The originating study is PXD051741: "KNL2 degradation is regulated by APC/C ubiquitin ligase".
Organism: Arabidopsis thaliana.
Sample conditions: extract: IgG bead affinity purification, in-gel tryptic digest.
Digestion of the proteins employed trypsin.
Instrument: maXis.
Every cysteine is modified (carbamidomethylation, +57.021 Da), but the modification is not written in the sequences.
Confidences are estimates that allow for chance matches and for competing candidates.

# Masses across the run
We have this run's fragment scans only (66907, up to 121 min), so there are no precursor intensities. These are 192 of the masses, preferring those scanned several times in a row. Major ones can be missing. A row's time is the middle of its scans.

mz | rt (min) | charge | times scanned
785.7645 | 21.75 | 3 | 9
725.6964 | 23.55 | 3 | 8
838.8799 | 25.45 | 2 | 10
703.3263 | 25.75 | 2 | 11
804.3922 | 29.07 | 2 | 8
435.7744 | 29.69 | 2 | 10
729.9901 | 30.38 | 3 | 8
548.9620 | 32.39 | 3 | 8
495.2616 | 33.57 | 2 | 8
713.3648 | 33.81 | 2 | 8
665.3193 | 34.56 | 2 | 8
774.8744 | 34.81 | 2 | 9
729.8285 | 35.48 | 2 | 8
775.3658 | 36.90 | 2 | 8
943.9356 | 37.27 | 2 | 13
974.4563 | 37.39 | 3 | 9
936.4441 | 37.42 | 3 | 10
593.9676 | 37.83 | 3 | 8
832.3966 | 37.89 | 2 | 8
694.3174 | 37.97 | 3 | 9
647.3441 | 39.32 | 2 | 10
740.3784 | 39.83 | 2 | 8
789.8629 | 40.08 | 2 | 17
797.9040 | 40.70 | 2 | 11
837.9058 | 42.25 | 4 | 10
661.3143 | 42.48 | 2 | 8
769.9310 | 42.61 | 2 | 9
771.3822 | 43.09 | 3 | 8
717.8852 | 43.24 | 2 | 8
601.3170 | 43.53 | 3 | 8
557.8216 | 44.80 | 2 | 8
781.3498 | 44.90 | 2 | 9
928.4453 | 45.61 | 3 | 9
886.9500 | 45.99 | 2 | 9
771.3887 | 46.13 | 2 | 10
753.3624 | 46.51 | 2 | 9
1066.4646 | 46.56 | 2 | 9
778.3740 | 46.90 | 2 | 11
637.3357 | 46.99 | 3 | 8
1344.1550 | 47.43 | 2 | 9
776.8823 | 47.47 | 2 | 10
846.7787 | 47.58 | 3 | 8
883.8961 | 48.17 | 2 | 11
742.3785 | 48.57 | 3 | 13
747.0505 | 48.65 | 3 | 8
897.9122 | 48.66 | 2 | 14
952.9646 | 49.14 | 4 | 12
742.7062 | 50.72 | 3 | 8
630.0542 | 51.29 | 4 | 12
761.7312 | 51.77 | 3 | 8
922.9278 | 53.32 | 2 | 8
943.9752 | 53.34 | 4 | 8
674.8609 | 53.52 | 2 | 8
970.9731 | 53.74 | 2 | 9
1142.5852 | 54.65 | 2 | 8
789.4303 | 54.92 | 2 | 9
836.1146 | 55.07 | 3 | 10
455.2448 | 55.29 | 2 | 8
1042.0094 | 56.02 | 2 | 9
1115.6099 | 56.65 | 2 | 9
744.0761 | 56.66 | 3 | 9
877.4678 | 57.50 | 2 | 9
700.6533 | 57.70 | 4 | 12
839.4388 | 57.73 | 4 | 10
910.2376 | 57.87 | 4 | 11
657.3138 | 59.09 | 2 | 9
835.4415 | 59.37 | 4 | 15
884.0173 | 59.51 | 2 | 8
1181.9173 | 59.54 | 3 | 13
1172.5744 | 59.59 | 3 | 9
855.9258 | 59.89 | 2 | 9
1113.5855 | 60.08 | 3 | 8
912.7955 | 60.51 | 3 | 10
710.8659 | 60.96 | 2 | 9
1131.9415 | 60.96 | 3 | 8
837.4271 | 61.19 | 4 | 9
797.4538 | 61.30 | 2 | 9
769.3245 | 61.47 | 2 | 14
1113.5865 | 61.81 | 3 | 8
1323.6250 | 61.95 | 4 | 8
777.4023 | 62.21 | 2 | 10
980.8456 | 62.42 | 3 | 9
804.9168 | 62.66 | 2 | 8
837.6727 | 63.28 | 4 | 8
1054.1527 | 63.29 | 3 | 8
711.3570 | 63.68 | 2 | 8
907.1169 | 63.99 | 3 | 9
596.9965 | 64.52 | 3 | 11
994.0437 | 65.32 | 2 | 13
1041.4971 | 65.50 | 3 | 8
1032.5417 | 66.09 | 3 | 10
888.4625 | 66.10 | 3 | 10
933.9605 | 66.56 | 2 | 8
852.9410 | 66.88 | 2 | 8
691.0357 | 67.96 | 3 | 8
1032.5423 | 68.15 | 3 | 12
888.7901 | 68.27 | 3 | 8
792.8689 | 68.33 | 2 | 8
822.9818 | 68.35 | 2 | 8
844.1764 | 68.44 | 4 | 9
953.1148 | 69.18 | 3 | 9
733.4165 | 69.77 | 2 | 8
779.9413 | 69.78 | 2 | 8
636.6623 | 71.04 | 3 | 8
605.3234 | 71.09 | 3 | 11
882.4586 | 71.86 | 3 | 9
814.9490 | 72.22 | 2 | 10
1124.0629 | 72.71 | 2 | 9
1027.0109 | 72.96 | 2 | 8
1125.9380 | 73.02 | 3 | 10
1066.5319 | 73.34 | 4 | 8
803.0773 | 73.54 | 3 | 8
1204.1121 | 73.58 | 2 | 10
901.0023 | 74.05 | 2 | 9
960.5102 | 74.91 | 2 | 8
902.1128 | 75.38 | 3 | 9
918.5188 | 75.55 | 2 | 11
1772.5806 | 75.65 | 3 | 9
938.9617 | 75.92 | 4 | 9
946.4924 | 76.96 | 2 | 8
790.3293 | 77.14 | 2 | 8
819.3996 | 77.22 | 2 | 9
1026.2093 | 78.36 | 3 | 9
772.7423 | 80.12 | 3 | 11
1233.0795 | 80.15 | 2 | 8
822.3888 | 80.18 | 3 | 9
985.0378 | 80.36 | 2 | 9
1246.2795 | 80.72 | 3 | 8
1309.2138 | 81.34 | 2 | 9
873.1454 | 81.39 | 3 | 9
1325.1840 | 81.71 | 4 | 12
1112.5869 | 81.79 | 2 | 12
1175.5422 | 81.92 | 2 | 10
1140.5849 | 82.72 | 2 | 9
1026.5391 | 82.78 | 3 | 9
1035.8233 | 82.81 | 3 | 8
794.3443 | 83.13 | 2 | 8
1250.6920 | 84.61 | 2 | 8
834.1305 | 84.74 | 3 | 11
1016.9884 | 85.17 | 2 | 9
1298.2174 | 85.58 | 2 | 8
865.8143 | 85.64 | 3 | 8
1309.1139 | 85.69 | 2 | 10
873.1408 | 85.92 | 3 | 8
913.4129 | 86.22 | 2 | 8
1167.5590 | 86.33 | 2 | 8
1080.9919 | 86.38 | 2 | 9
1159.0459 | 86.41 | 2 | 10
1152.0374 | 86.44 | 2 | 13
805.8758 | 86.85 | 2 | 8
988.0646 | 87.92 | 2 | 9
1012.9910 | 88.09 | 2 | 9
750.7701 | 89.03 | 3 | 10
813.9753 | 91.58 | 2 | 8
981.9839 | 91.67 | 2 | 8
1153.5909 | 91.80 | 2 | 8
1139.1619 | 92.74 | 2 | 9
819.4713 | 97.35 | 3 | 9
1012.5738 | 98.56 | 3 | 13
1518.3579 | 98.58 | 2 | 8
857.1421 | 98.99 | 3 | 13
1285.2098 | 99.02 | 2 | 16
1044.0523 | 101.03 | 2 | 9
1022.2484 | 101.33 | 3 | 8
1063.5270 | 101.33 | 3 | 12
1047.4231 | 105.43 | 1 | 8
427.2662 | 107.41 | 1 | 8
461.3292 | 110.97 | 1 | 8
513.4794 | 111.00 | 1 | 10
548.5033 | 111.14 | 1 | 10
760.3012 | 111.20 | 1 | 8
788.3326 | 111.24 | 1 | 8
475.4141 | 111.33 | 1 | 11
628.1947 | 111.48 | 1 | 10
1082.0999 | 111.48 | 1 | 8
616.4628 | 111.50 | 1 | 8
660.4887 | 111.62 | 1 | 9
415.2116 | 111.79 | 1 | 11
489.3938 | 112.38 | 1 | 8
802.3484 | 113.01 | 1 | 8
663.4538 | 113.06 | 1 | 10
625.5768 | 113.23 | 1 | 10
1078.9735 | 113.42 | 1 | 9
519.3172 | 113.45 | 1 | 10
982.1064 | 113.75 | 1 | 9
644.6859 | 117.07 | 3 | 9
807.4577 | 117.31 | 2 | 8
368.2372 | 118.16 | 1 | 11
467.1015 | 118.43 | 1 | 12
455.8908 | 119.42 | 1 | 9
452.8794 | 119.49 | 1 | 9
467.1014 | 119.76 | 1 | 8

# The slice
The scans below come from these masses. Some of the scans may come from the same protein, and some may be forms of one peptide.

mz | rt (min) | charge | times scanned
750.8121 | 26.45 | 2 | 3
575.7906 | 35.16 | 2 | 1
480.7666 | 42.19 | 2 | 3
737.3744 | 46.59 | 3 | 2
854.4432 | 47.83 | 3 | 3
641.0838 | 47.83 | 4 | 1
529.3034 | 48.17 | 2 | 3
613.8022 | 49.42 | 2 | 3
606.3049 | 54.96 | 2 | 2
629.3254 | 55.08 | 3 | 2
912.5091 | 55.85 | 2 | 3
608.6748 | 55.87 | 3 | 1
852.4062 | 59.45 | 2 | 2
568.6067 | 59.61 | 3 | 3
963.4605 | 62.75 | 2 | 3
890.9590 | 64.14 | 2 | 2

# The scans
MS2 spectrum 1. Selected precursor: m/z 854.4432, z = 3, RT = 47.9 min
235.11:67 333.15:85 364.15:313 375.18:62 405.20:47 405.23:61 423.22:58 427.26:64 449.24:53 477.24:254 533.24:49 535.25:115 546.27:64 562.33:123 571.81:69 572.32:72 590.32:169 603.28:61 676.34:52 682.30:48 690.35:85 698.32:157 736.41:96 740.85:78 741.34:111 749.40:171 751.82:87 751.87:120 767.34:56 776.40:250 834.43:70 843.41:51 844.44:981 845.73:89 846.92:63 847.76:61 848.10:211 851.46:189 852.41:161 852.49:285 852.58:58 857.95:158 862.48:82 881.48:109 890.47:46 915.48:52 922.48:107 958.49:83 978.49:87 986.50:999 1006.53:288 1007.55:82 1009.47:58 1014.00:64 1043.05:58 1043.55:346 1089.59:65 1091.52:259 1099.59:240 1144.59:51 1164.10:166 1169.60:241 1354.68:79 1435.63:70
Candidate: YAELLGAEERPLKPEEAELFEK, probability 90%
Source protein: Serine protease SPPA, chloroplastic (SPPA, Q9C9C0)
Peak labels: 986.50 -> y17++; 364.15 -> b3; 1091.52 -> y9; 477.24 -> b4; 776.40 -> y20+++; 1099.59 -> y19++; 590.32 -> b5; 1164.10 -> y20++; 857.95 -> y14++; 562.33 -> a5; 922.48 -> y15++; 235.11 -> b2; 427.26 -> int. AELL; 546.27 -> y9++; 423.22 -> y3; 1043.05 -> y18++; 449.24 -> a4

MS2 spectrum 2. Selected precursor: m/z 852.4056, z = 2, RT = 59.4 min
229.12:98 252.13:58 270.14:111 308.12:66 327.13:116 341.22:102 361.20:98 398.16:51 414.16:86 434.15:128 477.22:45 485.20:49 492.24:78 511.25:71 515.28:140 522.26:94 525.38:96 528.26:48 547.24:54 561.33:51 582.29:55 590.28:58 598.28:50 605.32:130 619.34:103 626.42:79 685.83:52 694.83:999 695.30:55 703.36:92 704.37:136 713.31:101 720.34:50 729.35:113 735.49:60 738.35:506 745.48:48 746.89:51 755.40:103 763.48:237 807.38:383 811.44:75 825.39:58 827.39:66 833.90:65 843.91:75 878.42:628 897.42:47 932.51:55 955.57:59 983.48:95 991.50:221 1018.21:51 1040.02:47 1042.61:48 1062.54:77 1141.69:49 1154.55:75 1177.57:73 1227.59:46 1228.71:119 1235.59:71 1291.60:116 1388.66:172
Candidate: IDSPGGDALASDLMWR, probability 99%
Source protein: Serine protease SPPA, chloroplastic (SPPA, Q9C9C0)
Peak labels: 694.83 -> y13++; 878.42 -> y7; 738.35 -> y14++; 807.38 -> y6; 991.50 -> y8; 1388.66 -> y13; 605.32 -> y4; 1291.60 -> y12; 327.13 -> int. PGGD; 729.35 -> y14-H2O++; 713.31 -> b8; 361.20 -> y2; 229.12 -> b2; 492.24 -> y3; 1062.54 -> y9; 1177.57 -> y10; 695.30 -> b8-H2O; 685.83 -> y13-H2O++; 398.16 -> int. PGGDA; 720.34 -> y5; 897.42 -> b10

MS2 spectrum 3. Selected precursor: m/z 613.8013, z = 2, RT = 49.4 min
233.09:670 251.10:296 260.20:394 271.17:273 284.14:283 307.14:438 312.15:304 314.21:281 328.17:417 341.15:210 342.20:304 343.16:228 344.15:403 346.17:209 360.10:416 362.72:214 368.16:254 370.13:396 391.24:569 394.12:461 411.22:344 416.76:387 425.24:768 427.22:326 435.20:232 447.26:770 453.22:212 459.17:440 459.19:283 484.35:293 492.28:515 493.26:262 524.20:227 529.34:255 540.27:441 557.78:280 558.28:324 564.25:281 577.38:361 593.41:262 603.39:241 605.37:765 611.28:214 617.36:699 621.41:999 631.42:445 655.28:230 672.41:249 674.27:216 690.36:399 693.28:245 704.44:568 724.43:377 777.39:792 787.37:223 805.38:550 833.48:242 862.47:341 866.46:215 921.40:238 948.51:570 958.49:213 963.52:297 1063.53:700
Candidate: YDDEVITMLK, probability 99%
Source protein: Serine protease SPPA, chloroplastic (SPPA, Q9C9C0)
Peak labels: 605.37 -> y5; 1063.53 -> y9; 948.51 -> y8; 391.24 -> y3; 704.44 -> y6; 492.28 -> y4; 394.12 -> b3; 360.10 -> int. DDE; 344.15 -> int. DEV; 260.20 -> y2; 251.10 -> a2; 314.21 -> int. VIT; 833.48 -> y7

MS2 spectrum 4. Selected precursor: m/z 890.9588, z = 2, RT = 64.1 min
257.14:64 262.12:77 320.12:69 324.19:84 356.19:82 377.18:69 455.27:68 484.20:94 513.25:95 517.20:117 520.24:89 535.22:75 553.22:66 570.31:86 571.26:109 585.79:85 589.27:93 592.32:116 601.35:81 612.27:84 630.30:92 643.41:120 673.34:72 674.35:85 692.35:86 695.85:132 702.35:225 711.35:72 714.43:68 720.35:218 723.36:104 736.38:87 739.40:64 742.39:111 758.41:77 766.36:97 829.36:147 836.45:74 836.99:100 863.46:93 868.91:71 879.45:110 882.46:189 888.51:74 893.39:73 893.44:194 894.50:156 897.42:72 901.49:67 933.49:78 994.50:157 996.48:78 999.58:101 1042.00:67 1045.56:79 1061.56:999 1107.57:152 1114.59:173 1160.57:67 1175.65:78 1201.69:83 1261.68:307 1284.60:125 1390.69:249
Candidate: FN[+0.9840]SGLSLPQLSENFVK, probability 65% or something unlisted, probability 35%
Source protein: Serine protease SPPA, chloroplastic (SPPA, Q9C9C0), if the peptide is right
Peak labels: 1061.56 -> y9; 1261.68 -> y11; 702.35 -> b7-H2O; 720.35 -> b7; 882.46 -> p-NH3++; 723.36 -> y6; 589.27 -> b6-H2O; 520.24 -> b5; 836.45 -> y7

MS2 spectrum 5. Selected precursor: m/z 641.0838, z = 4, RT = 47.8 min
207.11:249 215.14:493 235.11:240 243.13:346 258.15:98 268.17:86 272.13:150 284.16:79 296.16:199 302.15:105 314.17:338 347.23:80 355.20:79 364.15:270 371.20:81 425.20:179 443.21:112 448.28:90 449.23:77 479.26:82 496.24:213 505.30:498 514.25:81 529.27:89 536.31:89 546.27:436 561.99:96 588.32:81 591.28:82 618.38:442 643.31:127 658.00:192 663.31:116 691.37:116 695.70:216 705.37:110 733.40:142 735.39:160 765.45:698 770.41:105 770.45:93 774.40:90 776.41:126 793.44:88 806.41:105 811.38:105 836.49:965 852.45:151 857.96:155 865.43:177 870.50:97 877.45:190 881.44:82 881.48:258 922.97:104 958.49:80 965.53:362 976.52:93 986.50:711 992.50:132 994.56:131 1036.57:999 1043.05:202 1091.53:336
The same neutral mass as scan 1, at another charge and at about the same time. The peaks in common include scan 1's b2, b3, y9, y9++, y14++, y17++, y18++ and y20+++.
Candidate: YAELLGAEERPLKPEEAELFEK, probability 90%
Source protein: Serine protease SPPA, chloroplastic (SPPA, Q9C9C0)
Peak labels: 986.50 -> y17++; 546.27 -> y9++; 1091.53 -> y9; 364.15 -> b3; 207.11 -> a2; 235.11 -> b2; 695.70 -> y18+++; 1043.05 -> y18++; 658.00 -> y17+++; 865.43 -> y7; 857.96 -> y14++; 733.40 -> y19+++; 776.41 -> y20+++; 258.15 -> y2-H2O; 536.31 -> y4; 793.44 -> y13++; 371.20 -> int. LGAE; 355.20 -> int. KPE
Looks chimeric with: EIAEAFLGTTVK (2+), giving 243.13 -> b2; 314.17 -> b3; 347.23 -> y3; 443.21 -> b4; 448.28 -> y4; 505.30 -> y5; 514.25 -> b5; 618.38 -> y6; 765.45 -> y7; 774.40 -> b7; 836.49 -> y8; 965.53 -> y9; 1036.57 -> y10

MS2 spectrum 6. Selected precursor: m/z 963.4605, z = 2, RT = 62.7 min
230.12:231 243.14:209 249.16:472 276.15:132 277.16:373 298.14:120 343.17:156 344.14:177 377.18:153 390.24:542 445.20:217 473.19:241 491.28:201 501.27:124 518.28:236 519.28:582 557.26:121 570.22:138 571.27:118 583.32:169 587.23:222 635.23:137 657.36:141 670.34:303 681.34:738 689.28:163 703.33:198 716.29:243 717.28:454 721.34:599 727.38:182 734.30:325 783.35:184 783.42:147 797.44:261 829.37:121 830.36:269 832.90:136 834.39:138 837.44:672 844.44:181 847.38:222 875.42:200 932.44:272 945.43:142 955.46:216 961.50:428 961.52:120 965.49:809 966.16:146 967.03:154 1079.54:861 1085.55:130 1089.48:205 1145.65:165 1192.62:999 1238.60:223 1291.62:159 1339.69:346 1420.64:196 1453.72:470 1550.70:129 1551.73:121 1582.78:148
Candidate: EDVENFINQGVYEIEK, probability 99%
Source protein: Serine protease SPPA, chloroplastic (SPPA, Q9C9C0)
Peak labels: 1192.62 -> y10; 1079.54 -> y9; 965.49 -> y8; 681.34 -> y5; 837.44 -> y7; 1453.72 -> y12; 717.28 -> b6-NH3; 1339.69 -> y11; 734.30 -> b6; 670.34 -> y11++; 830.36 -> b7-NH3; 716.29 -> b6-H2O; 473.19 -> b4; 518.28 -> y4; 587.23 -> b5; 847.38 -> b7; 445.20 -> a4; 1089.48 -> b9; 344.14 -> b3; 1582.78 -> y13; 832.90 -> y14-NH3++; 276.15 -> y2; 829.37 -> b7-H2O

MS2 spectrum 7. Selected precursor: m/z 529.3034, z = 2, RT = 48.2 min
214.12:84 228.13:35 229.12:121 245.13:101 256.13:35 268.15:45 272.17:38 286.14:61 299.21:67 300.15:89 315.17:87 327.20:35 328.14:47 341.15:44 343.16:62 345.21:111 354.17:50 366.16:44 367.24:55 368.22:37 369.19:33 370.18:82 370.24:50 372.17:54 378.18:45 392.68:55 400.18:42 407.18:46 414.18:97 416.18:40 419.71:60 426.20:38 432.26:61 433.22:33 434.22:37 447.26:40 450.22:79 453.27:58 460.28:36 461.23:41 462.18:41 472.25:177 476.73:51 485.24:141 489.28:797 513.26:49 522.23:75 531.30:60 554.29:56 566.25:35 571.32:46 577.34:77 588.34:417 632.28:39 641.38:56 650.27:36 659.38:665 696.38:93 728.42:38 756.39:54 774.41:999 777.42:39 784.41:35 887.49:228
Candidate: GLIDAVGGLSR, probability 99%
Source protein: Serine protease SPPA, chloroplastic (SPPA, Q9C9C0)
Peak labels: 774.41 -> y8; 489.28 -> y5; 659.38 -> y7; 588.34 -> y6; 887.49 -> y9; 472.25 -> y5-NH3; 229.12 -> int. ID; 245.13 -> y2-NH3; 300.15 -> int. IDA; 315.17 -> int. GGLS; 214.12 -> int. VGG; 286.14 -> int. DAV; 432.26 -> y4; 641.38 -> y7-H2O; 756.39 -> y8-H2O; 571.32 -> y6-NH3; 327.20 -> int. VGGL; 228.13 -> int. AVG

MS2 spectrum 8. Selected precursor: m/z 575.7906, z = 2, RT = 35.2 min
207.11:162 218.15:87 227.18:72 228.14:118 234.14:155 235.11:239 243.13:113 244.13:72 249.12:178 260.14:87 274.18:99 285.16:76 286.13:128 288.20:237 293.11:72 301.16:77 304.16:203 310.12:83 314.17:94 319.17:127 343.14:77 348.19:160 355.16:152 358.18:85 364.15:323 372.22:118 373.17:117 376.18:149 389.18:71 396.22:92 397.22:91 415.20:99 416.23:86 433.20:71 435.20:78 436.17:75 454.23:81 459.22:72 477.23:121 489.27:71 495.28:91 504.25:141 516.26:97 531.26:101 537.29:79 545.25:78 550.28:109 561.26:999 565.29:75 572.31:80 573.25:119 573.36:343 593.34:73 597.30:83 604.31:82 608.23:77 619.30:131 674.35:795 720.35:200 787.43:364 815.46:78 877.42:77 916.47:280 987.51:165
Against scan 1, this peptide measures about 1410.74 Da lighter. Shared peaks include that scan's b2, b3 and b4.
Candidate: YAELLGAEER, probability 99%
Source protein: Serine protease SPPA, chloroplastic (SPPA, Q9C9C0)
Peak labels: 561.26 -> y5; 674.35 -> y6; 787.43 -> y7; 364.15 -> b3; 916.47 -> y8; 235.11 -> b2; 304.16 -> y2; 987.51 -> y9; 207.11 -> a2; 477.23 -> b4; 243.13 -> int. EL; 415.20 -> y3-H2O; 314.17 -> int. AEL; 459.22 -> b4-H2O; 433.20 -> y3

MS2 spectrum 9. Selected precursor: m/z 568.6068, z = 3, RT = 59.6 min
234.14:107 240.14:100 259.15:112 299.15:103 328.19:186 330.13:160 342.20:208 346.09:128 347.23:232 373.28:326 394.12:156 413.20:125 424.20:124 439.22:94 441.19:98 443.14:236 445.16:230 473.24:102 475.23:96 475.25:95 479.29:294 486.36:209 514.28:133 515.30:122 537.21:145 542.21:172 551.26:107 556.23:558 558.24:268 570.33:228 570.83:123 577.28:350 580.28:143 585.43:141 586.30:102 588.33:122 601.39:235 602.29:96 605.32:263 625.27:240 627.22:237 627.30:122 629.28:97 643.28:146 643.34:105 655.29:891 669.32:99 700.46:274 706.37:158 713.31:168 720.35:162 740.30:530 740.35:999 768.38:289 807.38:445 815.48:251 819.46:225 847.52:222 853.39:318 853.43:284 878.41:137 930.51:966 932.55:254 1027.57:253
The same neutral mass as scan 2, in a different charge state and at about the same time. Shared peaks include scan 2's b8, y4, y5, y6 and y7.
Candidate: IDSPGGDALASDLMWR, probability 90%
Source protein: Serine protease SPPA, chloroplastic (SPPA, Q9C9C0)
Peak labels: 807.38 -> y6; 605.32 -> y4; 713.31 -> b8; 720.35 -> y5; 580.28 -> y10-H2O++; 878.41 -> y7; 413.20 -> b4

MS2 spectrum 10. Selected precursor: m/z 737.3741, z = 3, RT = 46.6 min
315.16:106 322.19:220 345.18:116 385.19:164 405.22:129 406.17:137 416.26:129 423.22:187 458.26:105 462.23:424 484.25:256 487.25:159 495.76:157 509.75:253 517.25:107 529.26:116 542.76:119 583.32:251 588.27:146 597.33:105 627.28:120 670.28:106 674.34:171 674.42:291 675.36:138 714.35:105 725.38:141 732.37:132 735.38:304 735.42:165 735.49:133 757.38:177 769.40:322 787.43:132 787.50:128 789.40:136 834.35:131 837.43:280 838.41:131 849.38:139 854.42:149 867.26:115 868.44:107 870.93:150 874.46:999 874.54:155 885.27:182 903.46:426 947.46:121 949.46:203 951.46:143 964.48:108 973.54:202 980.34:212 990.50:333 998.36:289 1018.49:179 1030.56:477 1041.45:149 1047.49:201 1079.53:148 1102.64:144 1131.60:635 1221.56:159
Compared with scan 6, this peptide measures about 284.19 Da heavier. Shared peaks include scan 6's y7 and y9. Shifted by that mass: that scan's b4 to 757.38 (b6 here), b6 to 1018.49 (b8 here).
Candidate: KREDVENFINQGVYEIEK, probability 90%
Source protein: Serine protease SPPA, chloroplastic (SPPA, Q9C9C0)
Peak labels: 1131.60 -> b9; 837.43 -> y7; 509.75 -> b8++; 1018.49 -> b8; 757.38 -> b6; 1079.53 -> y9; 838.41 -> b14-NH3++; 529.26 -> b4

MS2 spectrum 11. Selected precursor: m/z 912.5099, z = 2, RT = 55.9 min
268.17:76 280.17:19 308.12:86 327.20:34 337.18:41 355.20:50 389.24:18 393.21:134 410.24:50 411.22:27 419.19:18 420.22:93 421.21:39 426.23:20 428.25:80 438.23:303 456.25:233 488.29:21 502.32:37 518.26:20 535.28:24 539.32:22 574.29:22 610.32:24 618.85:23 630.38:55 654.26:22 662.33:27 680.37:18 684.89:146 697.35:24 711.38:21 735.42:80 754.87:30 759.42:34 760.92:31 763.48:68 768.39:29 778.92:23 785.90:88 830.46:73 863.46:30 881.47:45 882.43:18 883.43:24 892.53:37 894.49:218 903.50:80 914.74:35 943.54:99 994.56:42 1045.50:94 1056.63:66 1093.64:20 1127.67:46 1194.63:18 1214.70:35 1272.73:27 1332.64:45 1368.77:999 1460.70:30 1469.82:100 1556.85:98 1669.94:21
Candidate: GPLSTPGSAIIAEQLIEK, probability 99%
Source protein: Serine protease SPPA, chloroplastic (SPPA, Q9C9C0)
Peak labels: 1368.77 -> y13; 438.23 -> b5-H2O; 456.25 -> b5; 684.89 -> y13++; 1469.82 -> y14; 943.54 -> y8; 1556.85 -> y15; 428.25 -> a5; 903.50 -> p-H2O++; 735.42 -> y14++; 268.17 -> b3; 830.46 -> y7; 1056.63 -> y9; 630.38 -> y5; 355.20 -> b4; 1127.67 -> y10; 881.47 -> b10; 994.56 -> b11; 337.18 -> b4-H2O; 502.32 -> y4; 1214.70 -> y11; 759.42 -> y6; 327.20 -> a4; 863.46 -> b10-H2O; 768.39 -> b9; 535.28 -> b6-H2O; 697.35 -> b8; 610.32 -> b7; 539.32 -> int. PGSAII; 1669.94 -> y16; 1194.63 -> b13; 389.24 -> y3

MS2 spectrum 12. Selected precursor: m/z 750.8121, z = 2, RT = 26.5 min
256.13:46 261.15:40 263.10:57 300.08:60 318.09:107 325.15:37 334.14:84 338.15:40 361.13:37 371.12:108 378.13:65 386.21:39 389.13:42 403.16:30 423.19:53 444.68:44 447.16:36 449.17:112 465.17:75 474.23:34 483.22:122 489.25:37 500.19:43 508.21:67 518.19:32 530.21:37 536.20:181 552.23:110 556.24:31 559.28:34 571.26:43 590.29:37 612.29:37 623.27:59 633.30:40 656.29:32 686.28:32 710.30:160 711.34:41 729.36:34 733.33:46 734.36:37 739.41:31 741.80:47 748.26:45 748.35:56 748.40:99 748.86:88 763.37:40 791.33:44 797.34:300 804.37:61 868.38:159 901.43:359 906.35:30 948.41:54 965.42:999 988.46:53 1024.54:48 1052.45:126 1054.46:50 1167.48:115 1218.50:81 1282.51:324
Candidate: AFDDSPASSAEM[+15.9949]EK, probability 99%
Source protein: Serine protease SPPA, chloroplastic (SPPA, Q9C9C0)
Peak labels: 965.42 -> y9; 901.43 -> y9-CH4SO; 1282.51 -> y12; 797.34 -> y7; 536.20 -> b5; 710.30 -> y6; 868.38 -> y8; 1052.45 -> y10; 483.22 -> y9++; 1167.48 -> y11; 449.17 -> b4; 552.23 -> y4; 318.09 -> int. DDS; 334.14 -> b3; 1218.50 -> y12-CH4SO; 508.21 -> a5; 378.13 -> int. FDD; 804.37 -> y8-CH4SO; 300.08 -> int. DDS-H2O; 623.27 -> y5; 263.10 -> int. FD; 988.46 -> y10-CH4SO; 423.19 -> y3; 741.80 -> p-H2O++; 733.33 -> y7-CH4SO; 256.13 -> int. SPA; 559.28 -> y5-CH4SO; 686.28 -> b7-H2O; 518.19 -> b5-H2O

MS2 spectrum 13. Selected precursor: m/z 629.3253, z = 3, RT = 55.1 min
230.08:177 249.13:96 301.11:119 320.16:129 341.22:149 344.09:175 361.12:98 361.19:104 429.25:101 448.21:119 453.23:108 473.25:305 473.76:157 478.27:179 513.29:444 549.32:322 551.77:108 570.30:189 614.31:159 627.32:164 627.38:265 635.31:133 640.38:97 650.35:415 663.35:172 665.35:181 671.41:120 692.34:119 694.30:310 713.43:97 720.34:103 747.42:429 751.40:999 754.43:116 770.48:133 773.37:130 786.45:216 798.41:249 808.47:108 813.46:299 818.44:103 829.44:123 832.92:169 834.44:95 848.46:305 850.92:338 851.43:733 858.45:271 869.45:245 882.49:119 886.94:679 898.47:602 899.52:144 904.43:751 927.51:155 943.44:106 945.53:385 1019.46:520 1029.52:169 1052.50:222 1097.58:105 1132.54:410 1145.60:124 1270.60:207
Candidate: IAGVYLHIDPLSCGWGK, probability 99%
Source protein: Serine protease SPPA, chloroplastic (SPPA, Q9C9C0)
Peak labels: 904.43 -> y8; 851.43 -> y15++; 886.94 -> y16++; 1019.46 -> y9; 1132.54 -> y10; 694.30 -> y6; 832.92 -> b15-H2O++; 341.22 -> b4; 635.31 -> y11++; 773.37 -> y13++; 320.16 -> int. GVY; 754.43 -> b7
Looks chimeric with: DNMFTFNIEK (2+), giving 230.08 -> b2; 361.12 -> b3; 650.35 -> y5; 751.40 -> y6; 898.47 -> y7

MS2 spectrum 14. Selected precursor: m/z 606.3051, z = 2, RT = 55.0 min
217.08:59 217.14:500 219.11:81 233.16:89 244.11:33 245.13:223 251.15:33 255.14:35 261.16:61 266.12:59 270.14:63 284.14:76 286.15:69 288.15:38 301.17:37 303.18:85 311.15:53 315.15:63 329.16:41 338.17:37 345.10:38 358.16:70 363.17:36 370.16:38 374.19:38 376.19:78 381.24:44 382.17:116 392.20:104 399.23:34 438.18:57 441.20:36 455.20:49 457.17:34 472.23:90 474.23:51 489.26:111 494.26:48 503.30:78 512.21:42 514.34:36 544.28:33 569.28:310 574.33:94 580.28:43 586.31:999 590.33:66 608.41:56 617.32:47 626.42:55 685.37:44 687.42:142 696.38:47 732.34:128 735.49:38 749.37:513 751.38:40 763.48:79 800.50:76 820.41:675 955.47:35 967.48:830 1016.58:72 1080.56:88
Candidate: MLFAYPWQR, probability 99%
Source protein: Serine protease SPPA, chloroplastic (SPPA, Q9C9C0)
Peak labels: 586.31 -> y4; 967.48 -> y7; 820.41 -> y6; 749.37 -> y5; 217.14 -> a2; 569.28 -> y4-NH3; 245.13 -> b2; 732.34 -> y5-NH3; 382.17 -> int. FAY; 489.26 -> y3; 392.20 -> b3; 472.23 -> y3-NH3; 233.16 -> int. LF-CO; 1080.56 -> y8; 303.18 -> y2; 219.11 -> int. FA; 284.14 -> int. PW; 286.15 -> y2-NH3; 315.15 -> int. WQ; 261.16 -> int. LF; 374.19 -> b3-H2O

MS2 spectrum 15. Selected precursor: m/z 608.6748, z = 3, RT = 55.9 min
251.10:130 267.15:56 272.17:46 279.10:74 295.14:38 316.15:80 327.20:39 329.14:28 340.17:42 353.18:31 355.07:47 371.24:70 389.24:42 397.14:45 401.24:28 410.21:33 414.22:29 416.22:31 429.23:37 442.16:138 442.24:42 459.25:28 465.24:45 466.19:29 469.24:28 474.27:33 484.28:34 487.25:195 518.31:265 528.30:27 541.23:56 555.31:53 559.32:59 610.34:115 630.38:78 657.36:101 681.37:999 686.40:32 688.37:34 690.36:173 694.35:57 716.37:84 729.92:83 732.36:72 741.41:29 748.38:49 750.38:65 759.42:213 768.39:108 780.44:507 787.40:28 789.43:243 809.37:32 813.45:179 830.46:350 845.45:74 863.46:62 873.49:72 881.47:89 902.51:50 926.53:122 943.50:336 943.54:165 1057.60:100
Same neutral mass as scan 11, at another charge and at about the same time. The peaks in common include scan 11's b9, b10, y3, y5, y6, y7 and y8.
Candidate: GPLSTPGSAIIAEQLIEK, probability 90%
Source protein: Serine protease SPPA, chloroplastic (SPPA, Q9C9C0)
Peak labels: 830.46 -> y7; 759.42 -> y6; 813.45 -> y7-NH3; 943.54 -> y8; 926.53 -> y8-NH3; 768.39 -> b9; 881.47 -> b10; 630.38 -> y5; 750.38 -> b9-H2O; 863.46 -> b10-H2O; 389.24 -> y3; 484.28 -> int. EQLI; 741.41 -> y6-H2O

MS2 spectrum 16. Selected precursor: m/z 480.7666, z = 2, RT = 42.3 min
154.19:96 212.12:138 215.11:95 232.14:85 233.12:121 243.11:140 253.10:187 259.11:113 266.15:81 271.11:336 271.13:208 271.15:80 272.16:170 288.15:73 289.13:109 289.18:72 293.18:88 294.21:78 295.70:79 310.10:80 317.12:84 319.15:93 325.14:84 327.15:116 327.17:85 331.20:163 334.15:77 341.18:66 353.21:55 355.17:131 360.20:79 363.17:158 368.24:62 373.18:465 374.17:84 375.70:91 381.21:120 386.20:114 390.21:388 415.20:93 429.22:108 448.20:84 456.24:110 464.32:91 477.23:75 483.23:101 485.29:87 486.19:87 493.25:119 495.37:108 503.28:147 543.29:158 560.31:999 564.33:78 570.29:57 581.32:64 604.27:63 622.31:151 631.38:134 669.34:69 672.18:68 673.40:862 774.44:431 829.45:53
Candidate: WTLGLTGGR, probability 99%
Source protein: Serine protease SPPA, chloroplastic (SPPA, Q9C9C0)
Peak labels: 560.31 -> y6; 673.40 -> y7; 373.18 -> y4-NH3; 774.44 -> y8; 390.21 -> y4; 272.16 -> int. TLG; 543.29 -> y6-NH3; 215.11 -> y2-NH3; 485.29 -> y5-H2O; 232.14 -> y2

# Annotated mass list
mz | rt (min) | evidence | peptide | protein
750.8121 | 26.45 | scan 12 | AFDDSPASSAEM[+15.9949]EK | SPPA
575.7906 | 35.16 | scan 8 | YAELLGAEER | SPPA
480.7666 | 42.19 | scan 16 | WTLGLTGGR | SPPA
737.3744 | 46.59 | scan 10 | KREDVENFINQGVYEIEK | SPPA
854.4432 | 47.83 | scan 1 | YAELLGAEERPLKPEEAELFEK | SPPA
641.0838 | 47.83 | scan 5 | YAELLGAEERPLKPEEAELFEK | SPPA
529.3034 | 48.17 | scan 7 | GLIDAVGGLSR | SPPA
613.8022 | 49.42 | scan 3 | YDDEVITMLK | SPPA
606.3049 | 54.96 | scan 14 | MLFAYPWQR | SPPA
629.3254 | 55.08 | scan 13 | IAGVYLHIDPLSCGWGK | SPPA
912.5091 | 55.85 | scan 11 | GPLSTPGSAIIAEQLIEK | SPPA
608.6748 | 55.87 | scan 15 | GPLSTPGSAIIAEQLIEK | SPPA
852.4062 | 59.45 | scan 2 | IDSPGGDALASDLMWR | SPPA
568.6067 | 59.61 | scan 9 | IDSPGGDALASDLMWR | SPPA
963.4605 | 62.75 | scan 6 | EDVENFINQGVYEIEK | SPPA
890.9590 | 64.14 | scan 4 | FN[+0.9840]SGLSLPQLSENFVK (uncertain) | SPPA, if the peptide is right

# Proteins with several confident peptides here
- Scans 1, 2, 3, 5, 6, 7, 8, 9, 10, 11, 12, 13, 14, 15 and 16: 12 peptides of Serine protease SPPA, chloroplastic (SPPA, Q9C9C0). These scans cover residues 60-73, 113-121, 166-182, 302-319, 331-340, 365-373, 390-407, 424-439, 511-532 and 574-584 of its 677 residues. Scan 4 may belong here too.